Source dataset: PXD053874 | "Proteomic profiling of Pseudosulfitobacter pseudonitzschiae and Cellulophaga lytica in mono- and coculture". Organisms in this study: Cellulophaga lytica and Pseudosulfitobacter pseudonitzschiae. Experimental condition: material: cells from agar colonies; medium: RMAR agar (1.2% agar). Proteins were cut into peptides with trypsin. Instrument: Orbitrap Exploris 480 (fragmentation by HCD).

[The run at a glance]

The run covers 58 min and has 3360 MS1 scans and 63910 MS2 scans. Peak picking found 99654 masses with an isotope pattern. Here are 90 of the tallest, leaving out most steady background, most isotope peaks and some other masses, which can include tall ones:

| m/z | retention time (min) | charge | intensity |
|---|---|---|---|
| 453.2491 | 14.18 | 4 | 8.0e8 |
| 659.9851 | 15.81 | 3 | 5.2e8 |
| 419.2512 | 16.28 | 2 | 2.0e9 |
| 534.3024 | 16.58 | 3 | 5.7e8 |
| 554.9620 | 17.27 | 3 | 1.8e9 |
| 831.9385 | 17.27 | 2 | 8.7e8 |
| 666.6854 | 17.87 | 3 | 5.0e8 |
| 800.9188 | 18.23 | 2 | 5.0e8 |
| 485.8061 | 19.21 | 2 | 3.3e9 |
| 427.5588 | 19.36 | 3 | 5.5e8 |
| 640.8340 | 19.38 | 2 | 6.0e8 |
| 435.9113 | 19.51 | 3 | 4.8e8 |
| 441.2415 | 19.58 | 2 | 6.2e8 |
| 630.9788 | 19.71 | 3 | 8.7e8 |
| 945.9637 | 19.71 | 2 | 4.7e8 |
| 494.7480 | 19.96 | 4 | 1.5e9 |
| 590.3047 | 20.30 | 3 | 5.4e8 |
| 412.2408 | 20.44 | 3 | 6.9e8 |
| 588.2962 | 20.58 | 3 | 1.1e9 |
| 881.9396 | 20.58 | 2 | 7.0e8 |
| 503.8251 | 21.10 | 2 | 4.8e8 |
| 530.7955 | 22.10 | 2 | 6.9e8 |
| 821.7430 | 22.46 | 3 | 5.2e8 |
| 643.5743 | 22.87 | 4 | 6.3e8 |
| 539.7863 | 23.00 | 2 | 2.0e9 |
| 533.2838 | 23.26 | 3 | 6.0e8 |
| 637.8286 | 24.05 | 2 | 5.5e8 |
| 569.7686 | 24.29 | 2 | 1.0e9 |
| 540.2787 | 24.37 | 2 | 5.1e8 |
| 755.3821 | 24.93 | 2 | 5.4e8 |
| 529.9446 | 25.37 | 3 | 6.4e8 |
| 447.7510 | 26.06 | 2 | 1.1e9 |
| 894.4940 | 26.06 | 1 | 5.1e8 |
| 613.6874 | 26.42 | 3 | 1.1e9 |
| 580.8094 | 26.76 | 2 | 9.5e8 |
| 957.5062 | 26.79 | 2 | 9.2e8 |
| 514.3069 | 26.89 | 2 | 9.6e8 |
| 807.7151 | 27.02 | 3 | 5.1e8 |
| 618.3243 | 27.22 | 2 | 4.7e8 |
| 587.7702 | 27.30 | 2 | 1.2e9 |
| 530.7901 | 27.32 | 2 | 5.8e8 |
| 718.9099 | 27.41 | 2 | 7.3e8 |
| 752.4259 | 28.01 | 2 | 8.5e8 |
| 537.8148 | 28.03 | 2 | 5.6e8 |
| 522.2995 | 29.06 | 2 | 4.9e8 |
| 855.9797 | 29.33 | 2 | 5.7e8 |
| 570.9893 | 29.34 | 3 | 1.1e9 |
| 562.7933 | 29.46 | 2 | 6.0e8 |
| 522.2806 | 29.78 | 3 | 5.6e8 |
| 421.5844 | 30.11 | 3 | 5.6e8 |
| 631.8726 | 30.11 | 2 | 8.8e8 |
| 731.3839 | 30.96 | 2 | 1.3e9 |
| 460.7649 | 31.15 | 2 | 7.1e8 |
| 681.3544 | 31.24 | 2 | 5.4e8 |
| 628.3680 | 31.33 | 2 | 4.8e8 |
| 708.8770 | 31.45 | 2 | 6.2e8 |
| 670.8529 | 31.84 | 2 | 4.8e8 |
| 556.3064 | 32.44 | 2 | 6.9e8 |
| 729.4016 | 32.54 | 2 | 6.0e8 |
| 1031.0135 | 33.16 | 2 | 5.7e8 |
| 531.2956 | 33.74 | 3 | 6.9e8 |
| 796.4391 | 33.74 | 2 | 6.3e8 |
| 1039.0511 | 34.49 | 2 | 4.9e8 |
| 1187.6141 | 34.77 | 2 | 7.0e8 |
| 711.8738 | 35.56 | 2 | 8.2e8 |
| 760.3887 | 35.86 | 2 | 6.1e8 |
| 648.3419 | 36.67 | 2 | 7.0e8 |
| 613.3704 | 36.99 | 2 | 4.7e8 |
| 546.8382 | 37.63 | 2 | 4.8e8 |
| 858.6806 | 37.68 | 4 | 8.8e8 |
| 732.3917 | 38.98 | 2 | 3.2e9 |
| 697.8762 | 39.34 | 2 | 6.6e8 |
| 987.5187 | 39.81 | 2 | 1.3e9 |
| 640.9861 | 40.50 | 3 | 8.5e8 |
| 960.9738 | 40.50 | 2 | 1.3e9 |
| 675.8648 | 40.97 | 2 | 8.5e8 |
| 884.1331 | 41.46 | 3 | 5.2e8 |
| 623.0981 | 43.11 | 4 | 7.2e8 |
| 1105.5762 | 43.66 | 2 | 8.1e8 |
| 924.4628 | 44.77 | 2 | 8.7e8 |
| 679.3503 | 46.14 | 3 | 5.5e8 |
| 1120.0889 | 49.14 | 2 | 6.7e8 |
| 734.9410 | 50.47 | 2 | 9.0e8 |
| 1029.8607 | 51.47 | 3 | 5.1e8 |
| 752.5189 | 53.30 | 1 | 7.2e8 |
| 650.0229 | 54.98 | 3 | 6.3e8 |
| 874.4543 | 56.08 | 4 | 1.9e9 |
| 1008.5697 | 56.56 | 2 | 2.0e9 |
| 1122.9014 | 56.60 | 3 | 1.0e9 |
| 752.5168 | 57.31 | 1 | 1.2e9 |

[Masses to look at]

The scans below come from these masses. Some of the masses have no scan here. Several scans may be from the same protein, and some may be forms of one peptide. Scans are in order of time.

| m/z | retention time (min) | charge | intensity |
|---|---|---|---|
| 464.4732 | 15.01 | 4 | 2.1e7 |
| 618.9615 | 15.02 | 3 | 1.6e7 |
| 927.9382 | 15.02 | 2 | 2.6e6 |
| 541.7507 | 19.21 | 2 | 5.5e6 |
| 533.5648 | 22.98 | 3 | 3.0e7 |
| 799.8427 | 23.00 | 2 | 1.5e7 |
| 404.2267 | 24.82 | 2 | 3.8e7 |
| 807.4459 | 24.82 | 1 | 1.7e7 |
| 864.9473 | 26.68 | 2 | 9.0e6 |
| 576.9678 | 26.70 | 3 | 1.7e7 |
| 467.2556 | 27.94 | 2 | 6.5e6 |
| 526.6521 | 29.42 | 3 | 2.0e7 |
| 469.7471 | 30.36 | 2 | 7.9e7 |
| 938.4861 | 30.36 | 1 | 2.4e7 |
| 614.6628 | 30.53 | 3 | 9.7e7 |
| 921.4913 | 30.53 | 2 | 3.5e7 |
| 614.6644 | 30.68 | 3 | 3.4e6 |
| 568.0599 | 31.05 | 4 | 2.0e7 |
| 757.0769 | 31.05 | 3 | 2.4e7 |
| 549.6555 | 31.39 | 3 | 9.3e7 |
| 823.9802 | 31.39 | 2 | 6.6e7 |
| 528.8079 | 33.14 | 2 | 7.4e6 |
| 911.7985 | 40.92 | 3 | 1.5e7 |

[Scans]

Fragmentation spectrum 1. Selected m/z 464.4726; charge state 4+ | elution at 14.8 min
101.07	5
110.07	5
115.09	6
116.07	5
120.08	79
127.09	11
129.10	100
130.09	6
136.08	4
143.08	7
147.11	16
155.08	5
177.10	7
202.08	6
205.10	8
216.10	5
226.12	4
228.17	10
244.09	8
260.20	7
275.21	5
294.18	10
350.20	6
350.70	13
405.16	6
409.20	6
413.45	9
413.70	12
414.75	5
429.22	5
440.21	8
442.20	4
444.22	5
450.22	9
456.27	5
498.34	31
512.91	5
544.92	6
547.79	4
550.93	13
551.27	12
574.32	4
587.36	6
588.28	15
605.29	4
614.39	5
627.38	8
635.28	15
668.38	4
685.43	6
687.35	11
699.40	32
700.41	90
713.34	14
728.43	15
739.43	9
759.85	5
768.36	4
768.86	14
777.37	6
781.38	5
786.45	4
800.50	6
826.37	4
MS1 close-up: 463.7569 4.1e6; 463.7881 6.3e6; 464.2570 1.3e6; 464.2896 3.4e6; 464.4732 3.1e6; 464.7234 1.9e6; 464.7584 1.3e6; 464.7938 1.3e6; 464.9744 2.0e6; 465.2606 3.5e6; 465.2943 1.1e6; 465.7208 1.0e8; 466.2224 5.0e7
Annotation: y1 147.11, y2 275.21, y8^2+ 547.79, y9^2+ 605.29, y11^2+ 713.34, y12^2+ 777.37, y13^3+ 550.93, y13^4+ 413.45, b2 205.10, y1-H2O 129.10, y1-NH3 130.09, y12-H2O^2+ 768.36, y12-NH3^2+ 768.86, a2 177.10, immonium Q 101.07, immonium H 110.07, immonium F 120.08, immonium Y 136.08, y13^4+ iso1 413.70
Assignment: FGPQTDDHDYEFKKK
P(correct): 0.99

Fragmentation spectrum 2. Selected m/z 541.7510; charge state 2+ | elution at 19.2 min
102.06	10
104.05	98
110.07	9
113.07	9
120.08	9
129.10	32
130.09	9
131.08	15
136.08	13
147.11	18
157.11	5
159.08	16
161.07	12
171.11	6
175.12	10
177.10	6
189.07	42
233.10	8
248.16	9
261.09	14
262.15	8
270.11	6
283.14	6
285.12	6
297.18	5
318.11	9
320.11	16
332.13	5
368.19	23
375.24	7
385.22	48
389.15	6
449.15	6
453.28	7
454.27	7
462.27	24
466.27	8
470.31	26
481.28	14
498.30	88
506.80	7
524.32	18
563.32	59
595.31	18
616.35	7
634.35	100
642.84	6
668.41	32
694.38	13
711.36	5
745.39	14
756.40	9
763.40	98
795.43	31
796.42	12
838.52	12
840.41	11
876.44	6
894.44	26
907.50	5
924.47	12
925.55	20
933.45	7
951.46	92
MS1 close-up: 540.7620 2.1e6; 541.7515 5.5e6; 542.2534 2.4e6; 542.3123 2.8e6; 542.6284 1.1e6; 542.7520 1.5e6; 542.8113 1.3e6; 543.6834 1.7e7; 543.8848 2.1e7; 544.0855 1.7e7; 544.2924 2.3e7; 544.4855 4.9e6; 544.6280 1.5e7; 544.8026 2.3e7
Annotation: y1 175.12, y2 262.15, y3 375.24, y4 462.27, y5 563.32, y6 634.35, y7 763.40, y8 894.44, y9 951.46, b2 189.07, b3 320.11, b4 449.15, y1-H2O 157.11, y6-H2O 616.35, y7-H2O 745.39, y9-H2O 933.45, a2 161.07, ME-CO internal 233.10, ME internal 261.09, GME internal 318.11, MEA internal 332.13, immonium E 102.06, immonium M 104.05
Assignment: MGMEATSLSR
P(correct): 0.99
Likely also present: ASETVEAFTK/2 at m/z 541.77, with y1 147.11, b2 159.08, y2 248.16, y4 466.27, y5 595.31, y6 694.38, y7 795.43, y8 924.47

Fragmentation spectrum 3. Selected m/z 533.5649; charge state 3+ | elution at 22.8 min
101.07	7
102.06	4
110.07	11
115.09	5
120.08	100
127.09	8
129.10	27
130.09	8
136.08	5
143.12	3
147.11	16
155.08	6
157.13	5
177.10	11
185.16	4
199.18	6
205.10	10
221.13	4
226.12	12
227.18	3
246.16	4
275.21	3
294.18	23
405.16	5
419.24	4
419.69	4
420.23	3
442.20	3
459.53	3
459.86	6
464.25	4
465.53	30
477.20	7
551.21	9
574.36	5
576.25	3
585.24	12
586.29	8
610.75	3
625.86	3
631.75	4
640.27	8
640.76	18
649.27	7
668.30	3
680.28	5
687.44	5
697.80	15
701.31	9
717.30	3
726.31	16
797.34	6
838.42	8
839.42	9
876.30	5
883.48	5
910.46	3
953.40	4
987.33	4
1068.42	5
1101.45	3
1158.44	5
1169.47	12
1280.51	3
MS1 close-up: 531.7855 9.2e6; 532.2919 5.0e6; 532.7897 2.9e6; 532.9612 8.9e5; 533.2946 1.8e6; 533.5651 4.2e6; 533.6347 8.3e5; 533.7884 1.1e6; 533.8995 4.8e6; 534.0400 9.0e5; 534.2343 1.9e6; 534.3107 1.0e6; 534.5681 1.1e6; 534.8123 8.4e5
Compared with scan 1, this peptide measures about 256.19 Da lighter. Shared peaks include that scan's b2 and y1. Shifted by that mass, divided by the ion's charge: that scan's y8^2+ to 419.69 (y6^2+ here), y9^2+ to 477.20 (y7^2+ here), y11^2+ to 585.24 (y9^2+ here), y12^2+ to 649.27 (y10^2+ here), y13^3+ to 465.53 (y11^3+ here).
Annotation: y1 147.11, y2 294.18, y4 586.29, y5 701.31, y6^2+ 419.69, y7 953.40, y7^2+ 477.20, y8 1068.42, y9 1169.47, y9^2+ 585.24, y10^2+ 649.27, y11^2+ 697.80, y11^3+ 465.53, y12^2+ 726.31, b2 205.10, y1-H2O 129.10, y1-NH3 130.09, y10-NH3 1280.51, y10-H2O^2+ 640.27, y10-NH3^2+ 640.76, y12-H2O^2+ 717.30, a2 177.10, GP-CO internal 127.09, GP internal 155.08, PQ internal 226.12, immonium Q 101.07, immonium E 102.06, immonium H 110.07, immonium F 120.08, immonium Y 136.08
Assignment: FGPQTDDHDYEFK
P(correct): 0.99

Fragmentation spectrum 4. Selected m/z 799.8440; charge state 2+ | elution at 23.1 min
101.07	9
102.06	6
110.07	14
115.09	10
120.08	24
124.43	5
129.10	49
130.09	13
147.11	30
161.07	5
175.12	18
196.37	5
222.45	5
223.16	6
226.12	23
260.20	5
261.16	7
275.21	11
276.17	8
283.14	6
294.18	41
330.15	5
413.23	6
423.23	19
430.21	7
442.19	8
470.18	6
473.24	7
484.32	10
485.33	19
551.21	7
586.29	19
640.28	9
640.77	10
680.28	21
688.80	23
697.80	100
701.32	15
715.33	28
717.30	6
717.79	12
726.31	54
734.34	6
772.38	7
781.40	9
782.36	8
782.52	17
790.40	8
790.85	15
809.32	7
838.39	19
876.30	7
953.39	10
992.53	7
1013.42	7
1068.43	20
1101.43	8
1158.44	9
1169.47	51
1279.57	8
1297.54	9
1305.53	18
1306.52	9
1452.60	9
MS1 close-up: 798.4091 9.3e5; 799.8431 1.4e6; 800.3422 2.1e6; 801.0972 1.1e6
Same neutral mass as scan 3, at another charge and at about the same time. The peaks in common include that scan's y2, y4, y5, y7, y8, y9, y11^2+ and y12^2+.
Annotation: y1 147.11, y2 294.18, y3 423.23, y4 586.29, y5 701.32, y6 838.39, y7 953.39, y8 1068.43, y9 1169.47, y10 1297.54, y11^2+ 697.80, y12^2+ 726.31, b4 430.21, y1-H2O 129.10, y1-NH3 130.09, y2-H2O 276.17, y10-NH3^2+ 640.77, y11-H2O^2+ 688.80, y12-H2O^2+ 717.30, b10-H2O 1158.44, b12-H2O^2+ 717.79, PQ internal 226.12, GPQ internal 283.14, PQTD internal 442.19, immonium Q 101.07, immonium E 102.06, immonium H 110.07, immonium F 120.08
Assignment: FGPQTDDHDYEFK
P(correct): 0.99

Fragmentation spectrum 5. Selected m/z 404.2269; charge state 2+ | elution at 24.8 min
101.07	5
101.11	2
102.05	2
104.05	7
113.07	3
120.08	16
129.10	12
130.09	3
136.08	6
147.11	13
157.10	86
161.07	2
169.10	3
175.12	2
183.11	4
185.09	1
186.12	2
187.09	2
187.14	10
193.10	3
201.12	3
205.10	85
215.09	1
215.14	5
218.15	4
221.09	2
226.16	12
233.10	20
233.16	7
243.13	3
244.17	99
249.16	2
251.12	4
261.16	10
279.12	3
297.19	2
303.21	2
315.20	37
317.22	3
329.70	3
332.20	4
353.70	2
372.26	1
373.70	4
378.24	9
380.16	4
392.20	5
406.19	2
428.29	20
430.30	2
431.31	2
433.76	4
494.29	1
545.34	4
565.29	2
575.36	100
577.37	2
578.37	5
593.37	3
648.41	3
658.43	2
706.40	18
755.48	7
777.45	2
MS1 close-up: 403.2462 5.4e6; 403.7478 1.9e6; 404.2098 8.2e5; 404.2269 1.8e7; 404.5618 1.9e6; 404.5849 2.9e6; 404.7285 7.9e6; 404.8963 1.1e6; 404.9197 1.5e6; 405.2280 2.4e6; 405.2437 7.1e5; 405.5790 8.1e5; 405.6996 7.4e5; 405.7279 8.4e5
Annotation: y1 147.11, y2 244.17, y3 315.20, y4 428.29, y5 575.36, y6 706.40, y6^2+ 353.70, b2 233.10, b3 380.16, y1-H2O 129.10, y1-NH3 130.09, y2-H2O 226.16, y3-H2O 297.19, b2-H2O 215.09, a2 205.10, AP internal 169.10, FL-CO internal 233.16, MF-CO internal 251.12, FL internal 261.16, MF internal 279.12, FLA internal 332.20, MFL internal 392.20, immonium K 101.11, immonium M 104.05, immonium F 120.08
Assignment: TMFLAPK
P(correct): 0.99

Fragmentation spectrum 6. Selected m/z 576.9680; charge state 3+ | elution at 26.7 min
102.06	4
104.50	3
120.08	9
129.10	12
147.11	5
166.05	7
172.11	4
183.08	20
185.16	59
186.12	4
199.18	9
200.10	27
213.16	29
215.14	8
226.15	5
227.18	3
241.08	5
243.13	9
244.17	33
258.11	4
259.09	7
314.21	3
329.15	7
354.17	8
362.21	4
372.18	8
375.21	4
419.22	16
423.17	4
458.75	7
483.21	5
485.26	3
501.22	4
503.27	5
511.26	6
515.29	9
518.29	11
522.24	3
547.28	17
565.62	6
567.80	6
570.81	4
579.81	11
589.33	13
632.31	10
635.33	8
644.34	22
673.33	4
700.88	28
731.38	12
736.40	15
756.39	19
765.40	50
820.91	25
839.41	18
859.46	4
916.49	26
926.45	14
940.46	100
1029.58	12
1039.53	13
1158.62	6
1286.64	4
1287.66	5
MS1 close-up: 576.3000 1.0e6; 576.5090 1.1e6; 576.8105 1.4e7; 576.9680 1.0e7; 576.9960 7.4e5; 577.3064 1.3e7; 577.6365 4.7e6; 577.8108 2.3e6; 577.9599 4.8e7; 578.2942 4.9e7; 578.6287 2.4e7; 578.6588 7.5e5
Annotation: y1 147.11, y2 244.17, y3 375.21, y4 503.27, y5 632.31, y6 731.38, y7 859.46, y8 916.49, y8^2+ 458.75, y9 1029.58, y9^2+ 515.29, y10 1158.62, y10^2+ 579.81, y11 1287.66, y11^2+ 644.34, y12^2+ 700.88, y13^2+ 765.40, b2 200.10, b3 329.15, y1-H2O 129.10, y2-H2O 226.15, y10-H2O^2+ 570.81, y11-H2O^2+ 635.33, y13-H2O^2+ 756.39, y14-NH3^2+ 820.91, b2-NH3 183.08, a2 172.11, GK internal 186.12, EL-CO internal 215.14, EE-H2O internal 241.08, EL internal 243.13, QE internal 258.11, EE internal 259.09, ELE-H2O internal 354.17, ELE internal 372.18, LEEL internal 485.26, ELEE internal 501.22, immonium E 102.06
Assignment: AQELEELGKVEQMPK
P(correct): 0.99

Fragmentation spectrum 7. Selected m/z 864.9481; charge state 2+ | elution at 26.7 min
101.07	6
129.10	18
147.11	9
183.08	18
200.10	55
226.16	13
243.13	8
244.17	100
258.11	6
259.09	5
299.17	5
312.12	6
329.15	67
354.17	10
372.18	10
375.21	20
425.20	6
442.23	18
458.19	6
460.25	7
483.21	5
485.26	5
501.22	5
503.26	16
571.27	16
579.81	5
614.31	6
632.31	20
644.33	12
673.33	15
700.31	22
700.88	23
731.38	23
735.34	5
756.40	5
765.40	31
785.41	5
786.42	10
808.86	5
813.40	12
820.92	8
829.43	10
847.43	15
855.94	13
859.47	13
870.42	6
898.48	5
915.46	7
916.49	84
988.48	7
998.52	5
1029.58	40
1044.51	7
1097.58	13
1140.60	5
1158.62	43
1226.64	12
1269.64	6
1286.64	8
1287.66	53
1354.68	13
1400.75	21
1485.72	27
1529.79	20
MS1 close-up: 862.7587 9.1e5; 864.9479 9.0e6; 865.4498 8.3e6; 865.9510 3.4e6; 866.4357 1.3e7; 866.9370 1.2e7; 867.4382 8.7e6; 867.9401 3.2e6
Same neutral mass as scan 6, at another charge and at about the same time. Recurring here: scan 6's y8, y9, y10, y10^2+, y11, y11^2+, y12^2+ and y13^2+.
Annotation: y1 147.11, y2 244.17, y3 375.21, y4 503.26, y5 632.31, y6 731.38, y7 859.47, y8 916.49, y9 1029.58, y10 1158.62, y10^2+ 579.81, y11 1287.66, y11^2+ 644.33, y12 1400.75, y12^2+ 700.88, y13 1529.79, y13^2+ 765.40, y14^2+ 829.43, b2 200.10, b3 329.15, b4 442.23, b5 571.27, b6 700.31, b7 813.40, b8 870.42, b9 998.52, b10 1097.58, b11 1226.64, b12 1354.68, b13 1485.72, y1-H2O 129.10, y2-H2O 226.16, y8-H2O 898.48, y10-H2O 1140.60, y13-H2O^2+ 756.40, y14-NH3^2+ 820.92, b2-NH3 183.08, b3-NH3 312.12, b4-NH3 425.20, a7 785.41, precursor-H2O^2+ 855.94, EL internal 243.13, QE internal 258.11, EE internal 259.09, ELE-H2O internal 354.17, ELE internal 372.18, LEEL internal 485.26, ELEE internal 501.22, immonium Q 101.07
Assignment: AQELEELGKVEQMPK
P(correct): 0.99

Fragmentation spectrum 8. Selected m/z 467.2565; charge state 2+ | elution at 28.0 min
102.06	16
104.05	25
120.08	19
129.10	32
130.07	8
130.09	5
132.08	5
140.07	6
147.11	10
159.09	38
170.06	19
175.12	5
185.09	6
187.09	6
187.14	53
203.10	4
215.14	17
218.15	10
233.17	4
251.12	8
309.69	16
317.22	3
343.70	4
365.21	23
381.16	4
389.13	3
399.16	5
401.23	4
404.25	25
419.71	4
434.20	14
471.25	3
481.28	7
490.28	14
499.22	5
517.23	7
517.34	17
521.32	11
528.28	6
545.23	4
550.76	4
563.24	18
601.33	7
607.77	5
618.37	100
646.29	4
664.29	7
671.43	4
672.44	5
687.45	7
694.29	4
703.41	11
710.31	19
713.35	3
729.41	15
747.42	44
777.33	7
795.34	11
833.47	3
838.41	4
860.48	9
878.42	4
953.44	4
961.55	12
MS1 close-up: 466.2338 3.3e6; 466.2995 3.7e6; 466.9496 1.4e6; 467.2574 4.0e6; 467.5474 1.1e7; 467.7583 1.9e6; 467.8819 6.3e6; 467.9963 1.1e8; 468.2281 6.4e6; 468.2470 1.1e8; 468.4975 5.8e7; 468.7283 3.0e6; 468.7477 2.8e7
Annotation: y1 147.11, y2 218.15, y3 317.22, y4 404.25, y5 517.34, y6 703.41, y1-H2O 129.10, y1-NH3 130.09, y6-NH3^2+ 343.70, b3-H2O 399.16, a1 102.06, a2 203.10, immonium W 159.09
Assignment: ETWLSVAK
P(correct): 0.99
Likely also present: MFKDGDTITIEPFRAK/4 at m/z 468.00, with y4 521.32, y5 618.37, b6 694.29, y6 747.42, b7 795.34, y8 961.55

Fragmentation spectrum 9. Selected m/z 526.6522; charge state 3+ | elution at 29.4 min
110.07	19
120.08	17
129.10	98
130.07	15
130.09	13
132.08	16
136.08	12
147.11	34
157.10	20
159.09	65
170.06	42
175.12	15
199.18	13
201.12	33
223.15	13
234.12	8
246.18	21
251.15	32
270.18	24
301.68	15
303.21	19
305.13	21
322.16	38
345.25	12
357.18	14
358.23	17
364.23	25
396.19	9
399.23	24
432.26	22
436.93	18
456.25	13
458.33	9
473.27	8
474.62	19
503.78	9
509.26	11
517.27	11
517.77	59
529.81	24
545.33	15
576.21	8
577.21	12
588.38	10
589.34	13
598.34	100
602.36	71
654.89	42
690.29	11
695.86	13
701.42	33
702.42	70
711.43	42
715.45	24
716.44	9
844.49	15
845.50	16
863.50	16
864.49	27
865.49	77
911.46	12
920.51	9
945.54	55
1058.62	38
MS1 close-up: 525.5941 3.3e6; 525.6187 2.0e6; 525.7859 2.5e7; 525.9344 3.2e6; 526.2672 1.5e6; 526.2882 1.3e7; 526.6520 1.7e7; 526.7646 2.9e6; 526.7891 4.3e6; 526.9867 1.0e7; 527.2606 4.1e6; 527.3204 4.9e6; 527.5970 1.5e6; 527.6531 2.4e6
Annotation: y1 175.12, y2 303.21, y3 432.26, y5 602.36, y5^2+ 301.68, y6 715.45, y6^2+ 358.23, y7 844.49, y8 945.54, y8^2+ 473.27, y9 1058.62, y9^2+ 529.81, y10^2+ 598.34, y11^2+ 654.89, y11^3+ 436.93, y12^2+ 711.43, y12^3+ 474.62, b2 157.10, b3 270.18, b8 863.50, b13^2+ 702.42, y10-H2O^2+ 589.34, b7-H2O 716.44, a2 129.10, IH-CO internal 223.15, IH internal 251.15, IIH internal 364.23, immonium H 110.07, y7 iso1 845.50
Assignment: GVIIHLTELGLEKR
P(correct): 0.99
Likely also present: WYNELVVK/2 at m/z 525.79, with y1 147.11, y2 246.18, y3 345.25, y4 458.33, y6 701.42, y7 864.49

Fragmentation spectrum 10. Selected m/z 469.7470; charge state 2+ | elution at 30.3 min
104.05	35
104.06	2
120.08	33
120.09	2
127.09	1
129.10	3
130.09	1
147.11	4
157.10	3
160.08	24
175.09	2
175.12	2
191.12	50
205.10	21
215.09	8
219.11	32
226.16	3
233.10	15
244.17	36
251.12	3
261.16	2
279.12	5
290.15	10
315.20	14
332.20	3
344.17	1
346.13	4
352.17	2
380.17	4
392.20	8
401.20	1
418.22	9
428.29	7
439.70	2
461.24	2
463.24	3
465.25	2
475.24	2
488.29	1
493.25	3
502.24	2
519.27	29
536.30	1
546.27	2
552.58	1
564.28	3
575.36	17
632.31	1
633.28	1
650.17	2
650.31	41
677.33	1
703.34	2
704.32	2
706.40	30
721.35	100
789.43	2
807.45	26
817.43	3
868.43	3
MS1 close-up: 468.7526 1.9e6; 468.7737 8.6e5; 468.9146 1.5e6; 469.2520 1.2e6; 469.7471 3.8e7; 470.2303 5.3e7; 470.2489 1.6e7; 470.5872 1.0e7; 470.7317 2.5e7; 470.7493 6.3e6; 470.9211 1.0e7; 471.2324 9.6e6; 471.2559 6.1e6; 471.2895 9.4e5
Against scan 5, the neutral mass is about 131.04 Da heavier. Recurring here: scan 5's y1, y2, y3, y4, y5 and y6.
Annotation: y1 147.11, y2 244.17, y3 315.20, y4 428.29, y5 575.36, y6 706.40, y7 807.45, b2 233.10, y1-H2O 129.10, y1-NH3 130.09, y2-H2O 226.16, y7-H2O 789.43, b2-H2O 215.09, b3-H2O 346.13, a2 205.10, precursor-NH3^2+ 461.24, MF-CO internal 251.12, FL internal 261.16, MF internal 279.12, FLA internal 332.20, TMF internal 380.17, MFL internal 392.20, MFLA internal 463.24, TMFL internal 493.25, immonium M 104.05, immonium F 120.08
Assignment: MTMFLAPK
P(correct): 0.99
Likely also present: AFAMTGWR/2 at m/z 470.23, with y1 175.12, b2 219.11, b3 290.15, y3 418.22, y4 519.27, y5 650.31, y6 721.35

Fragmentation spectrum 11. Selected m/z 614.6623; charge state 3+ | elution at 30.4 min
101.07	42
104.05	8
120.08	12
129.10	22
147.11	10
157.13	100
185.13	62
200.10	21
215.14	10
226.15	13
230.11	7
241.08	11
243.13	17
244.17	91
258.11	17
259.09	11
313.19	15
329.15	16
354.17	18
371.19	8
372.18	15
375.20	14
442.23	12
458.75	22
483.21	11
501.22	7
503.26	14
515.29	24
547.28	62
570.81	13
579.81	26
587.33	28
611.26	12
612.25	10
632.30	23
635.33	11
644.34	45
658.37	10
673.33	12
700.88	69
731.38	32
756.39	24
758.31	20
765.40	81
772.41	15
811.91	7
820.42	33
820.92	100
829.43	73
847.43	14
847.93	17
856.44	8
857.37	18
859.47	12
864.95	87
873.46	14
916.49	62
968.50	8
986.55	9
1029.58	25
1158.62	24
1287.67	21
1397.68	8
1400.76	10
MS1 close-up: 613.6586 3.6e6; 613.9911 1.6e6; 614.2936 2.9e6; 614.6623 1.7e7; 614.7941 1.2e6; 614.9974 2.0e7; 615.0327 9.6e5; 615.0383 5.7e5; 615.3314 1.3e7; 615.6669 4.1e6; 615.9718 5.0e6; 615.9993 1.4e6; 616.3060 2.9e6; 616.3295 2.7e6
Relative to scan 6, this peptide measures about 113.08 Da heavier. The peaks in common include that scan's y9, y9^2+, y10, y10^2+, y11, y11^2+, y12^2+ and y13^2+. Moved by the same mass: scan 6's b2 to 313.19 (b3 here), b3 to 442.23 (b4 here).
Annotation: y1 147.11, y2 244.17, y3 375.20, y4 503.26, y5 632.30, y6 731.38, y7 859.47, y8 916.49, y8^2+ 458.75, y9 1029.58, y9^2+ 515.29, y10 1158.62, y10^2+ 579.81, y11 1287.67, y11^2+ 644.34, y12 1400.76, y12^2+ 700.88, y13^2+ 765.40, y14^2+ 829.43, y15^2+ 864.95, b2 185.13, b3 313.19, b4 442.23, y1-H2O 129.10, y2-H2O 226.15, y10-H2O^2+ 570.81, y11-H2O^2+ 635.33, y13-H2O^2+ 756.39, y14-H2O^2+ 820.42, y14-NH3^2+ 820.92, y15-NH3^2+ 856.44, a2 157.13, AQ internal 200.10, EL-CO internal 215.14, QE-CO internal 230.11, EE-H2O internal 241.08, EL internal 243.13, QE internal 258.11, EE internal 259.09, AQE internal 329.15, ELE-H2O internal 354.17, QEL internal 371.19, ELE internal 372.18, ELEE internal 501.22, immonium Q 101.07, immonium M 104.05
Assignment: LAQELEELGKVEQMPK
P(correct): 0.99

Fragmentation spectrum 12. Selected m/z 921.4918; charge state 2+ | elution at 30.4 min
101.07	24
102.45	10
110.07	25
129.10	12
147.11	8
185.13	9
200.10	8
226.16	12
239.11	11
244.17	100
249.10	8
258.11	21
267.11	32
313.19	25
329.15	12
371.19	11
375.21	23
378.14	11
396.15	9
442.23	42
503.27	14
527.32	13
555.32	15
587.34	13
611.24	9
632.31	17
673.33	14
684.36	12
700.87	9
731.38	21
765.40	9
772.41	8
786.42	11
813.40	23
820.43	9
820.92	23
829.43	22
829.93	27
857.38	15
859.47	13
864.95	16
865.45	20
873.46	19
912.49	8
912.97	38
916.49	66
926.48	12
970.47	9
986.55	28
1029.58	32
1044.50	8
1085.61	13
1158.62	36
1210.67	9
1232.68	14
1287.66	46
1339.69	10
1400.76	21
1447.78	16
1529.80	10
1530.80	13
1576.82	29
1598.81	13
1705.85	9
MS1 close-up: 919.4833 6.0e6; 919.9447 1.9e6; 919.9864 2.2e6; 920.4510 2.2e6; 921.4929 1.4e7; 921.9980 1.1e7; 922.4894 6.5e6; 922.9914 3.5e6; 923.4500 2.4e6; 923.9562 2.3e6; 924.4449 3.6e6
The same neutral mass as scan 11, at another charge and at about the same time. Shared peaks include scan 11's y9, y10, y11, y12, y12^2+, y13^2+, y14^2+ and y15^2+.
Annotation: y1 147.11, y2 244.17, y3 375.21, y4 503.27, y5 632.31, y6 731.38, y7 859.47, y8 916.49, y9 1029.58, y10 1158.62, y11 1287.66, y12 1400.76, y12^2+ 700.87, y13 1529.80, y13^2+ 765.40, y14^2+ 829.43, y15^2+ 864.95, b2 185.13, b3 313.19, b4 442.23, b5 555.32, b6 684.36, b7 813.40, b8 926.48, b11 1210.67, b14 1598.81, y1-H2O 129.10, y2-H2O 226.16, y14-H2O^2+ 820.43, y14-NH3^2+ 820.92, precursor-H2O^2+ 912.49, precursor-NH3^2+ 912.97, AQ internal 200.10, QE internal 258.11, AQE internal 329.15, QEL internal 371.19, immonium Q 101.07, y14^2+ iso1 829.93, y15^2+ iso1 865.45, y13 iso1 1530.80
Assignment: LAQELEELGKVEQMPK
P(correct): 0.99

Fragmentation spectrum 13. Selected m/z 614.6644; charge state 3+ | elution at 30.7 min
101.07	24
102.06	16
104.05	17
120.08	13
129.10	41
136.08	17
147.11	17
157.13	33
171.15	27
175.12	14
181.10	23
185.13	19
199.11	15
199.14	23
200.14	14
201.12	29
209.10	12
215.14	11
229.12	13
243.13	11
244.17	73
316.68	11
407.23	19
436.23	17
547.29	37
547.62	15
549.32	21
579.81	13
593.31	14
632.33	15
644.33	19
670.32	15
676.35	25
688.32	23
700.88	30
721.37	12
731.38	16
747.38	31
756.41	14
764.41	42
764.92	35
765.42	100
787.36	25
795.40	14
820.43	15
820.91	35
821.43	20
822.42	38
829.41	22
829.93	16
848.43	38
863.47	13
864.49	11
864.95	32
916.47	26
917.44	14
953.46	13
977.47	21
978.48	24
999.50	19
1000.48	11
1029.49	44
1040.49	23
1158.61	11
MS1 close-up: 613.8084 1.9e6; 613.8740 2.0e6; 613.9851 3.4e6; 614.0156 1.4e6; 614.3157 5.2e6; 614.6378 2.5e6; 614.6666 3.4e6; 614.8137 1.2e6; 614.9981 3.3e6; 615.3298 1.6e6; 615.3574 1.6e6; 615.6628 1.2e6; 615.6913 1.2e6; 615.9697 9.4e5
The same neutral mass as scan 12, in a different charge state and at about the same time. Recurring here: scan 12's b2, y1, y2, y6, y10, y12^2+ and y15^2+.
Annotation: y1 147.11, y2 244.17, y6 731.38, y10 1158.61, y10^2+ 579.81, y11^2+ 644.33, y12^2+ 700.88, y15^2+ 864.95, b2 185.13, b15^2+ 848.43, y1-H2O 129.10, y14-H2O^2+ 820.43, y14-NH3^2+ 820.91, b10-H2O^2+ 547.29, a2 157.13, immonium Q 101.07, immonium E 102.06, immonium M 104.05
Assignment: LAQELEELGKVEQMPK
P(correct): 0.99
Likely also present: NSKDGVSLSMTQWYPK/3 at m/z 614.30, with y3 407.23, y4 593.31, b7 688.32, y5 721.37, y6 822.42, y7 953.46, y8 1040.49

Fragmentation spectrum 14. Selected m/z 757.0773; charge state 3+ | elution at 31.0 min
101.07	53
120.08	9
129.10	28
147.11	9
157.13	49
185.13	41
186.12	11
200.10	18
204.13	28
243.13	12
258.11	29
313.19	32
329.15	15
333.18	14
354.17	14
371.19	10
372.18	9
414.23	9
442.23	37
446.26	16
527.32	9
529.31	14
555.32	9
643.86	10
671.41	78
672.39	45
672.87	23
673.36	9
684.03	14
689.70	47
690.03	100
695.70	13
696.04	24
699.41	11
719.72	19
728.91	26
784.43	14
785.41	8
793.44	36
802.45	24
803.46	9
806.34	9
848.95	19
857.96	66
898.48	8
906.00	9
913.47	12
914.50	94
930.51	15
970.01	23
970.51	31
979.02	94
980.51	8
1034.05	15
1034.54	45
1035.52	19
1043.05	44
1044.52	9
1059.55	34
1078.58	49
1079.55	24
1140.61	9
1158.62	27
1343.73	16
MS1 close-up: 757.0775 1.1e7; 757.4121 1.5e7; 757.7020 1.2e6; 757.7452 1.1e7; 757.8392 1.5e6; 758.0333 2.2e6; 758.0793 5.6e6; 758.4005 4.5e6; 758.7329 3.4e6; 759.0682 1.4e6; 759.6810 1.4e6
Compared with scan 13, the neutral mass is about 427.24 Da heavier. Shared peaks include scan 13's b2 and y1. Moved by the same mass, divided by the ion's charge: scan 13's y2 to 671.41 (y6 here), y6 to 1158.62 (y10 here), y10^2+ to 793.44 (y14^2+ here), y11^2+ to 857.96 (y15^2+ here), y12^2+ to 914.50 (y16^2+ here).
Annotation: y1 147.11, y2 204.13, y3 333.18, y4 446.26, y6 671.41, y7 802.45, y8 930.51, y9 1059.55, y10 1158.62, y11^2+ 643.86, y12 1343.73, y13^2+ 728.91, y14^2+ 793.44, y15^2+ 857.96, y16^2+ 914.50, y17^2+ 979.02, y18^2+ 1043.05, y18^3+ 695.70, y19^2+ 1078.58, b2 185.13, b3 313.19, b4 442.23, b5 555.32, y1-H2O 129.10, y2-H2O 186.12, y7-H2O 784.43, y8-NH3 913.47, y10-H2O 1140.61, y15-H2O^2+ 848.95, y17-H2O^2+ 970.01, y17-NH3^2+ 970.51, y18-H2O^2+ 1034.05, y18-NH3^2+ 1034.54, a2 157.13, a5 527.32, AQ internal 200.10, EL internal 243.13, QE internal 258.11, AQE internal 329.15, ELE-H2O internal 354.17, QEL internal 371.19, ELE internal 372.18, immonium Q 101.07, y18^3+ iso1 696.04
Assignment: LAQELEELGKVEQMPKLEGK
P(correct): 0.99

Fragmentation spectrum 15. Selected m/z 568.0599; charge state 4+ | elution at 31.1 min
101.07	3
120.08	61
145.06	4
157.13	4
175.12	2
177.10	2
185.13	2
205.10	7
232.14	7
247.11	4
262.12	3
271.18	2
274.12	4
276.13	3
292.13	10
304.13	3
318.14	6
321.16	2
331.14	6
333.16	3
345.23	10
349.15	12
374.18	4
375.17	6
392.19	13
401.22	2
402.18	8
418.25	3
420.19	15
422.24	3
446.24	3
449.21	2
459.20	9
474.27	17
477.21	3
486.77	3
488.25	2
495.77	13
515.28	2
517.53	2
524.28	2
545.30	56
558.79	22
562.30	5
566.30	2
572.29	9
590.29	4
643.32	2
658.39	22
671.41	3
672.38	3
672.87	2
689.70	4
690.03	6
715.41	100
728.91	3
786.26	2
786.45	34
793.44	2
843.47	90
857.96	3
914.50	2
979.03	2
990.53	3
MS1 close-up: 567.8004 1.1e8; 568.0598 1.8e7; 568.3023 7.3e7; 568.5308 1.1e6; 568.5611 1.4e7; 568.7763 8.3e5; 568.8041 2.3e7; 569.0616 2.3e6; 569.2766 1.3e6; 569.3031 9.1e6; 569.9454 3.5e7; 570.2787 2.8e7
The same neutral mass as scan 14, at another charge and at about the same time. The peaks in common include scan 14's b2, y6, y13^2+, y14^2+, y15^2+, y16^2+ and y17^2+.
Annotation: y6 671.41, y12^2+ 672.38, y13^2+ 728.91, y14^2+ 793.44, y15^2+ 857.96, y16^2+ 914.50, y17^2+ 979.03, b2 185.13, a2 157.13, immonium Q 101.07
Assignment: LAQELEELGKVEQMPKLEGK
P(correct): 0.90
Likely also present: SGFGAGLAELGR/2 at m/z 567.80, with b2 145.06, y1 175.12, y2 232.14, b3 292.13, y3 345.23, b4 349.15, b5 420.19, y4 474.27, b6 477.21, y5 545.30, b7 590.29, y6 658.39, y7 715.41, y8 786.45, y9 843.47

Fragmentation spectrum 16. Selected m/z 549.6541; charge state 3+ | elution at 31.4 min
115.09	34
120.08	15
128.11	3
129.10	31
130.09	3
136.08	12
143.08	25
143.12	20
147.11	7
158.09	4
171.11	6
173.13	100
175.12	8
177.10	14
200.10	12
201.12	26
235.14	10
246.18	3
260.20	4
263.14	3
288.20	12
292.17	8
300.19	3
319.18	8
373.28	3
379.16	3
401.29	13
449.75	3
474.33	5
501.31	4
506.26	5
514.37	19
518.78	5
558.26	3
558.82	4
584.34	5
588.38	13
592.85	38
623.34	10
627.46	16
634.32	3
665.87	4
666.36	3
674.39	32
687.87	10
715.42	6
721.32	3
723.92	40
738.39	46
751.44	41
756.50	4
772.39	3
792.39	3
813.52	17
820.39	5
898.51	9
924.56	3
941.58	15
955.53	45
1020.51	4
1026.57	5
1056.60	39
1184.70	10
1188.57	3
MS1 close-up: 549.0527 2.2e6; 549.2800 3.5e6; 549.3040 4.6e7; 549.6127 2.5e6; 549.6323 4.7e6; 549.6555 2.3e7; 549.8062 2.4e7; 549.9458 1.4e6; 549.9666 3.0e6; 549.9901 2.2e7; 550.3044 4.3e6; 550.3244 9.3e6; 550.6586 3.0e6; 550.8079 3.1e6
Annotation: y1 175.12, y2 288.20, y3 401.29, y4 514.37, y5 627.46, y6 756.50, y7 813.52, y8 941.58, y9 1056.60, y10 1184.70, y10^2+ 592.85, y11^2+ 674.39, y12^2+ 723.92, b2 201.12, b3 300.19, b9 1020.51, y1-NH3 158.09, y10-NH3^2+ 584.34, y11-NH3^2+ 665.87, a2 173.13, VY-CO internal 235.14, VY internal 263.14, YK internal 292.17, VYKD internal 506.26, immonium Y 136.08
Assignment: SIVYKDQGEILLLR
P(correct): 0.99
Likely also present: AAGFYNTLLK/2 at m/z 549.30, with b2 143.08, y1 147.11, b3 200.10, y2 260.20, y3 373.28, y4 474.33, y5 588.38, y6 751.44, y7 898.51, y8 955.53, y9 1026.57

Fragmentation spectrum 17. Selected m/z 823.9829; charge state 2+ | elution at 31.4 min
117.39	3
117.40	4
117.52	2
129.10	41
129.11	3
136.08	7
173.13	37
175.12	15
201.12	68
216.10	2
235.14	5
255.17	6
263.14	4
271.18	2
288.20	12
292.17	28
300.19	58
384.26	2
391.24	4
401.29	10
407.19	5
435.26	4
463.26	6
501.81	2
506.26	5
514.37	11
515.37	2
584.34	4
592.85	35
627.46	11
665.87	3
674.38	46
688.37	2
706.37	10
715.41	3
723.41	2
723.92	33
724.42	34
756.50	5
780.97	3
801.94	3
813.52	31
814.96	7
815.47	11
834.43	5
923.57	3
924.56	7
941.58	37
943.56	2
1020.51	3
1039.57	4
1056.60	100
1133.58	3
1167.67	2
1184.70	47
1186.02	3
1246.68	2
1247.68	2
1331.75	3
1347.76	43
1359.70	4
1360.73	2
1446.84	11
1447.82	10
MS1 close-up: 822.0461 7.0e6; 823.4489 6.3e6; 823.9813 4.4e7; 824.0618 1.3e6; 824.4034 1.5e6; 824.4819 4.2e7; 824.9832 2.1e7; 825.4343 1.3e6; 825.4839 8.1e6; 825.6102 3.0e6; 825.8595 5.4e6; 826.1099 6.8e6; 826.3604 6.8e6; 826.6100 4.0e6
Same neutral mass as scan 16, at another charge and at about the same time. The peaks in common include scan 16's y6, y7, y8, y9, y10, y10^2+, y11^2+ and y12^2+.
Annotation: y1 175.12, y2 288.20, y3 401.29, y4 514.37, y5 627.46, y6 756.50, y7 813.52, y8 941.58, y9 1056.60, y10 1184.70, y10^2+ 592.85, y11 1347.76, y11^2+ 674.38, y12^2+ 723.92, b2 201.12, b3 300.19, b4 463.26, b6 706.37, b7 834.43, b9 1020.51, b10 1133.58, y2-NH3 271.18, y3-NH3 384.26, y8-H2O 923.57, y8-NH3 924.56, y9-NH3 1039.57, y10-NH3 1167.67, y10-NH3^2+ 584.34, y11-NH3^2+ 665.87, y12-NH3^2+ 715.41, b6-H2O 688.37, a2 173.13, a4 435.26, VY-CO internal 235.14, VY internal 263.14, YK internal 292.17, VYK internal 391.24, YKD internal 407.19, VYKD internal 506.26, immonium R 129.11, immonium Y 136.08, y12^2+ iso1 724.42
Assignment: SIVYKDQGEILLLR
P(correct): 0.99

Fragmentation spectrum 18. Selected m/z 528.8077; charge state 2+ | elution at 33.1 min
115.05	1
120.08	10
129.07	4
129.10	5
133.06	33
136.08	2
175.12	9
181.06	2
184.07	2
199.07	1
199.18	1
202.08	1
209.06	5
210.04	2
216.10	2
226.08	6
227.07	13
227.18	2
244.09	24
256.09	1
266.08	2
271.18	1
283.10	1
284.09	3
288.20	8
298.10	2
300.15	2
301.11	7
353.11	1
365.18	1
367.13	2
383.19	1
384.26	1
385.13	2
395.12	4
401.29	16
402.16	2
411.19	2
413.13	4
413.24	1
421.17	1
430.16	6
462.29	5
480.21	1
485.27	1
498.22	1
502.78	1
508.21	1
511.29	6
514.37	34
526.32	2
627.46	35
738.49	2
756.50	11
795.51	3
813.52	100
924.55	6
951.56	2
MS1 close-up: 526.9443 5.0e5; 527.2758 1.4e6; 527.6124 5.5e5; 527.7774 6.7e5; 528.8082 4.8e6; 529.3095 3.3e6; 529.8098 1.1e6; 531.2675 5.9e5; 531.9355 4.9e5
Against scan 16, the neutral mass is about 590.34 Da lighter. Shared peaks include scan 16's y1, y2, y3, y4, y5, y6 and y7.
Annotation: y1 175.12, y2 288.20, y3 401.29, y4 514.37, y5 627.46, y6 756.50, y7 813.52, b2 244.09, b3 301.11, b4 430.16, y2-NH3 271.18, y3-NH3 384.26, y6-H2O 738.49, y7-H2O 795.51, y8-NH3 924.55, y8-H2O^2+ 462.29, b2-H2O 226.08, b2-NH3 227.07, b3-H2O 283.10, b3-NH3 284.09, b4-NH3 413.13, a2 216.10, a4 402.16, IL-CO internal 199.18, IL internal 227.18, GEI internal 300.15, GEIL internal 413.24
Assignment: DQGEILLLR
P(correct): 0.99

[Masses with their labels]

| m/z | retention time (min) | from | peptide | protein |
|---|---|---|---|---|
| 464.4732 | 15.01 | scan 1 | FGPQTDDHDYEFKKK | Translation initiation factor IF-3 (F0RHF7) |
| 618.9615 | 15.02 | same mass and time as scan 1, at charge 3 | FGPQTDDHDYEFKKK | Translation initiation factor IF-3 (F0RHF7) |
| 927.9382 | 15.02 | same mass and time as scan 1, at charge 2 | FGPQTDDHDYEFKKK | Translation initiation factor IF-3 (F0RHF7) |
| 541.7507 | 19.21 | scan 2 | MGMEATSLSR | Regulatory protein MarR (F0RIL9) |
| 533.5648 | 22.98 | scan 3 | FGPQTDDHDYEFK | Translation initiation factor IF-3 (F0RHF7) |
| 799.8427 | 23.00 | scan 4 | FGPQTDDHDYEFK | Translation initiation factor IF-3 (F0RHF7) |
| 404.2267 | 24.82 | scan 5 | TMFLAPK | Translation initiation factor IF-3 (F0RHF7) |
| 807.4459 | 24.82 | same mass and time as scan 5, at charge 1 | TMFLAPK | Translation initiation factor IF-3 (F0RHF7) |
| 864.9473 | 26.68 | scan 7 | AQELEELGKVEQMPK | Translation initiation factor IF-3 (F0RHF7) |
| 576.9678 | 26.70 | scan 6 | AQELEELGKVEQMPK | Translation initiation factor IF-3 (F0RHF7) |
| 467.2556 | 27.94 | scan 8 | ETWLSVAK | Regulatory protein MarR (F0RIL9) |
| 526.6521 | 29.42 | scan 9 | GVIIHLTELGLEKR | Regulatory protein MarR (F0RIL9) |
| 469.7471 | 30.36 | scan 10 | MTMFLAPK | Translation initiation factor IF-3 (F0RHF7) |
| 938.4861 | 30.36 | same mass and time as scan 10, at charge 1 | MTMFLAPK | Translation initiation factor IF-3 (F0RHF7) |
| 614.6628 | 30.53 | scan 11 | LAQELEELGKVEQMPK | Translation initiation factor IF-3 (F0RHF7) |
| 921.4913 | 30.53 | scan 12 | LAQELEELGKVEQMPK | Translation initiation factor IF-3 (F0RHF7) |
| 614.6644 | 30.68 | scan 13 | LAQELEELGKVEQMPK | Translation initiation factor IF-3 (F0RHF7) |
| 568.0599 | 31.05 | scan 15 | LAQELEELGKVEQMPKLEGK | Translation initiation factor IF-3 (F0RHF7) |
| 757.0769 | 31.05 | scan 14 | LAQELEELGKVEQMPKLEGK | Translation initiation factor IF-3 (F0RHF7) |
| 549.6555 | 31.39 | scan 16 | SIVYKDQGEILLLR | Translation initiation factor IF-3 (F0RHF7) |
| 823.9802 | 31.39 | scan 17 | SIVYKDQGEILLLR | Translation initiation factor IF-3 (F0RHF7) |
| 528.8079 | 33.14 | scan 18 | DQGEILLLR | Translation initiation factor IF-3 (F0RHF7) |
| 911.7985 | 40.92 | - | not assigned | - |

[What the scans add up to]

- Scans 1, 3, 4, 5, 6, 7, 10, 11, 12, 13, 14, 15, 16, 17 and 18: 9 peptides of Translation initiation factor IF-3 (Celly_2406, F0RHF7). These scans cover residues 58-72, 94-127 and 129-136 of its 139 residues.
- Scans 2, 8 and 9: 3 peptides of Regulatory protein MarR (Celly_2546, F0RIL9). These scans cover residues 12-19, 56-65 and 87-100 of its 144 residues.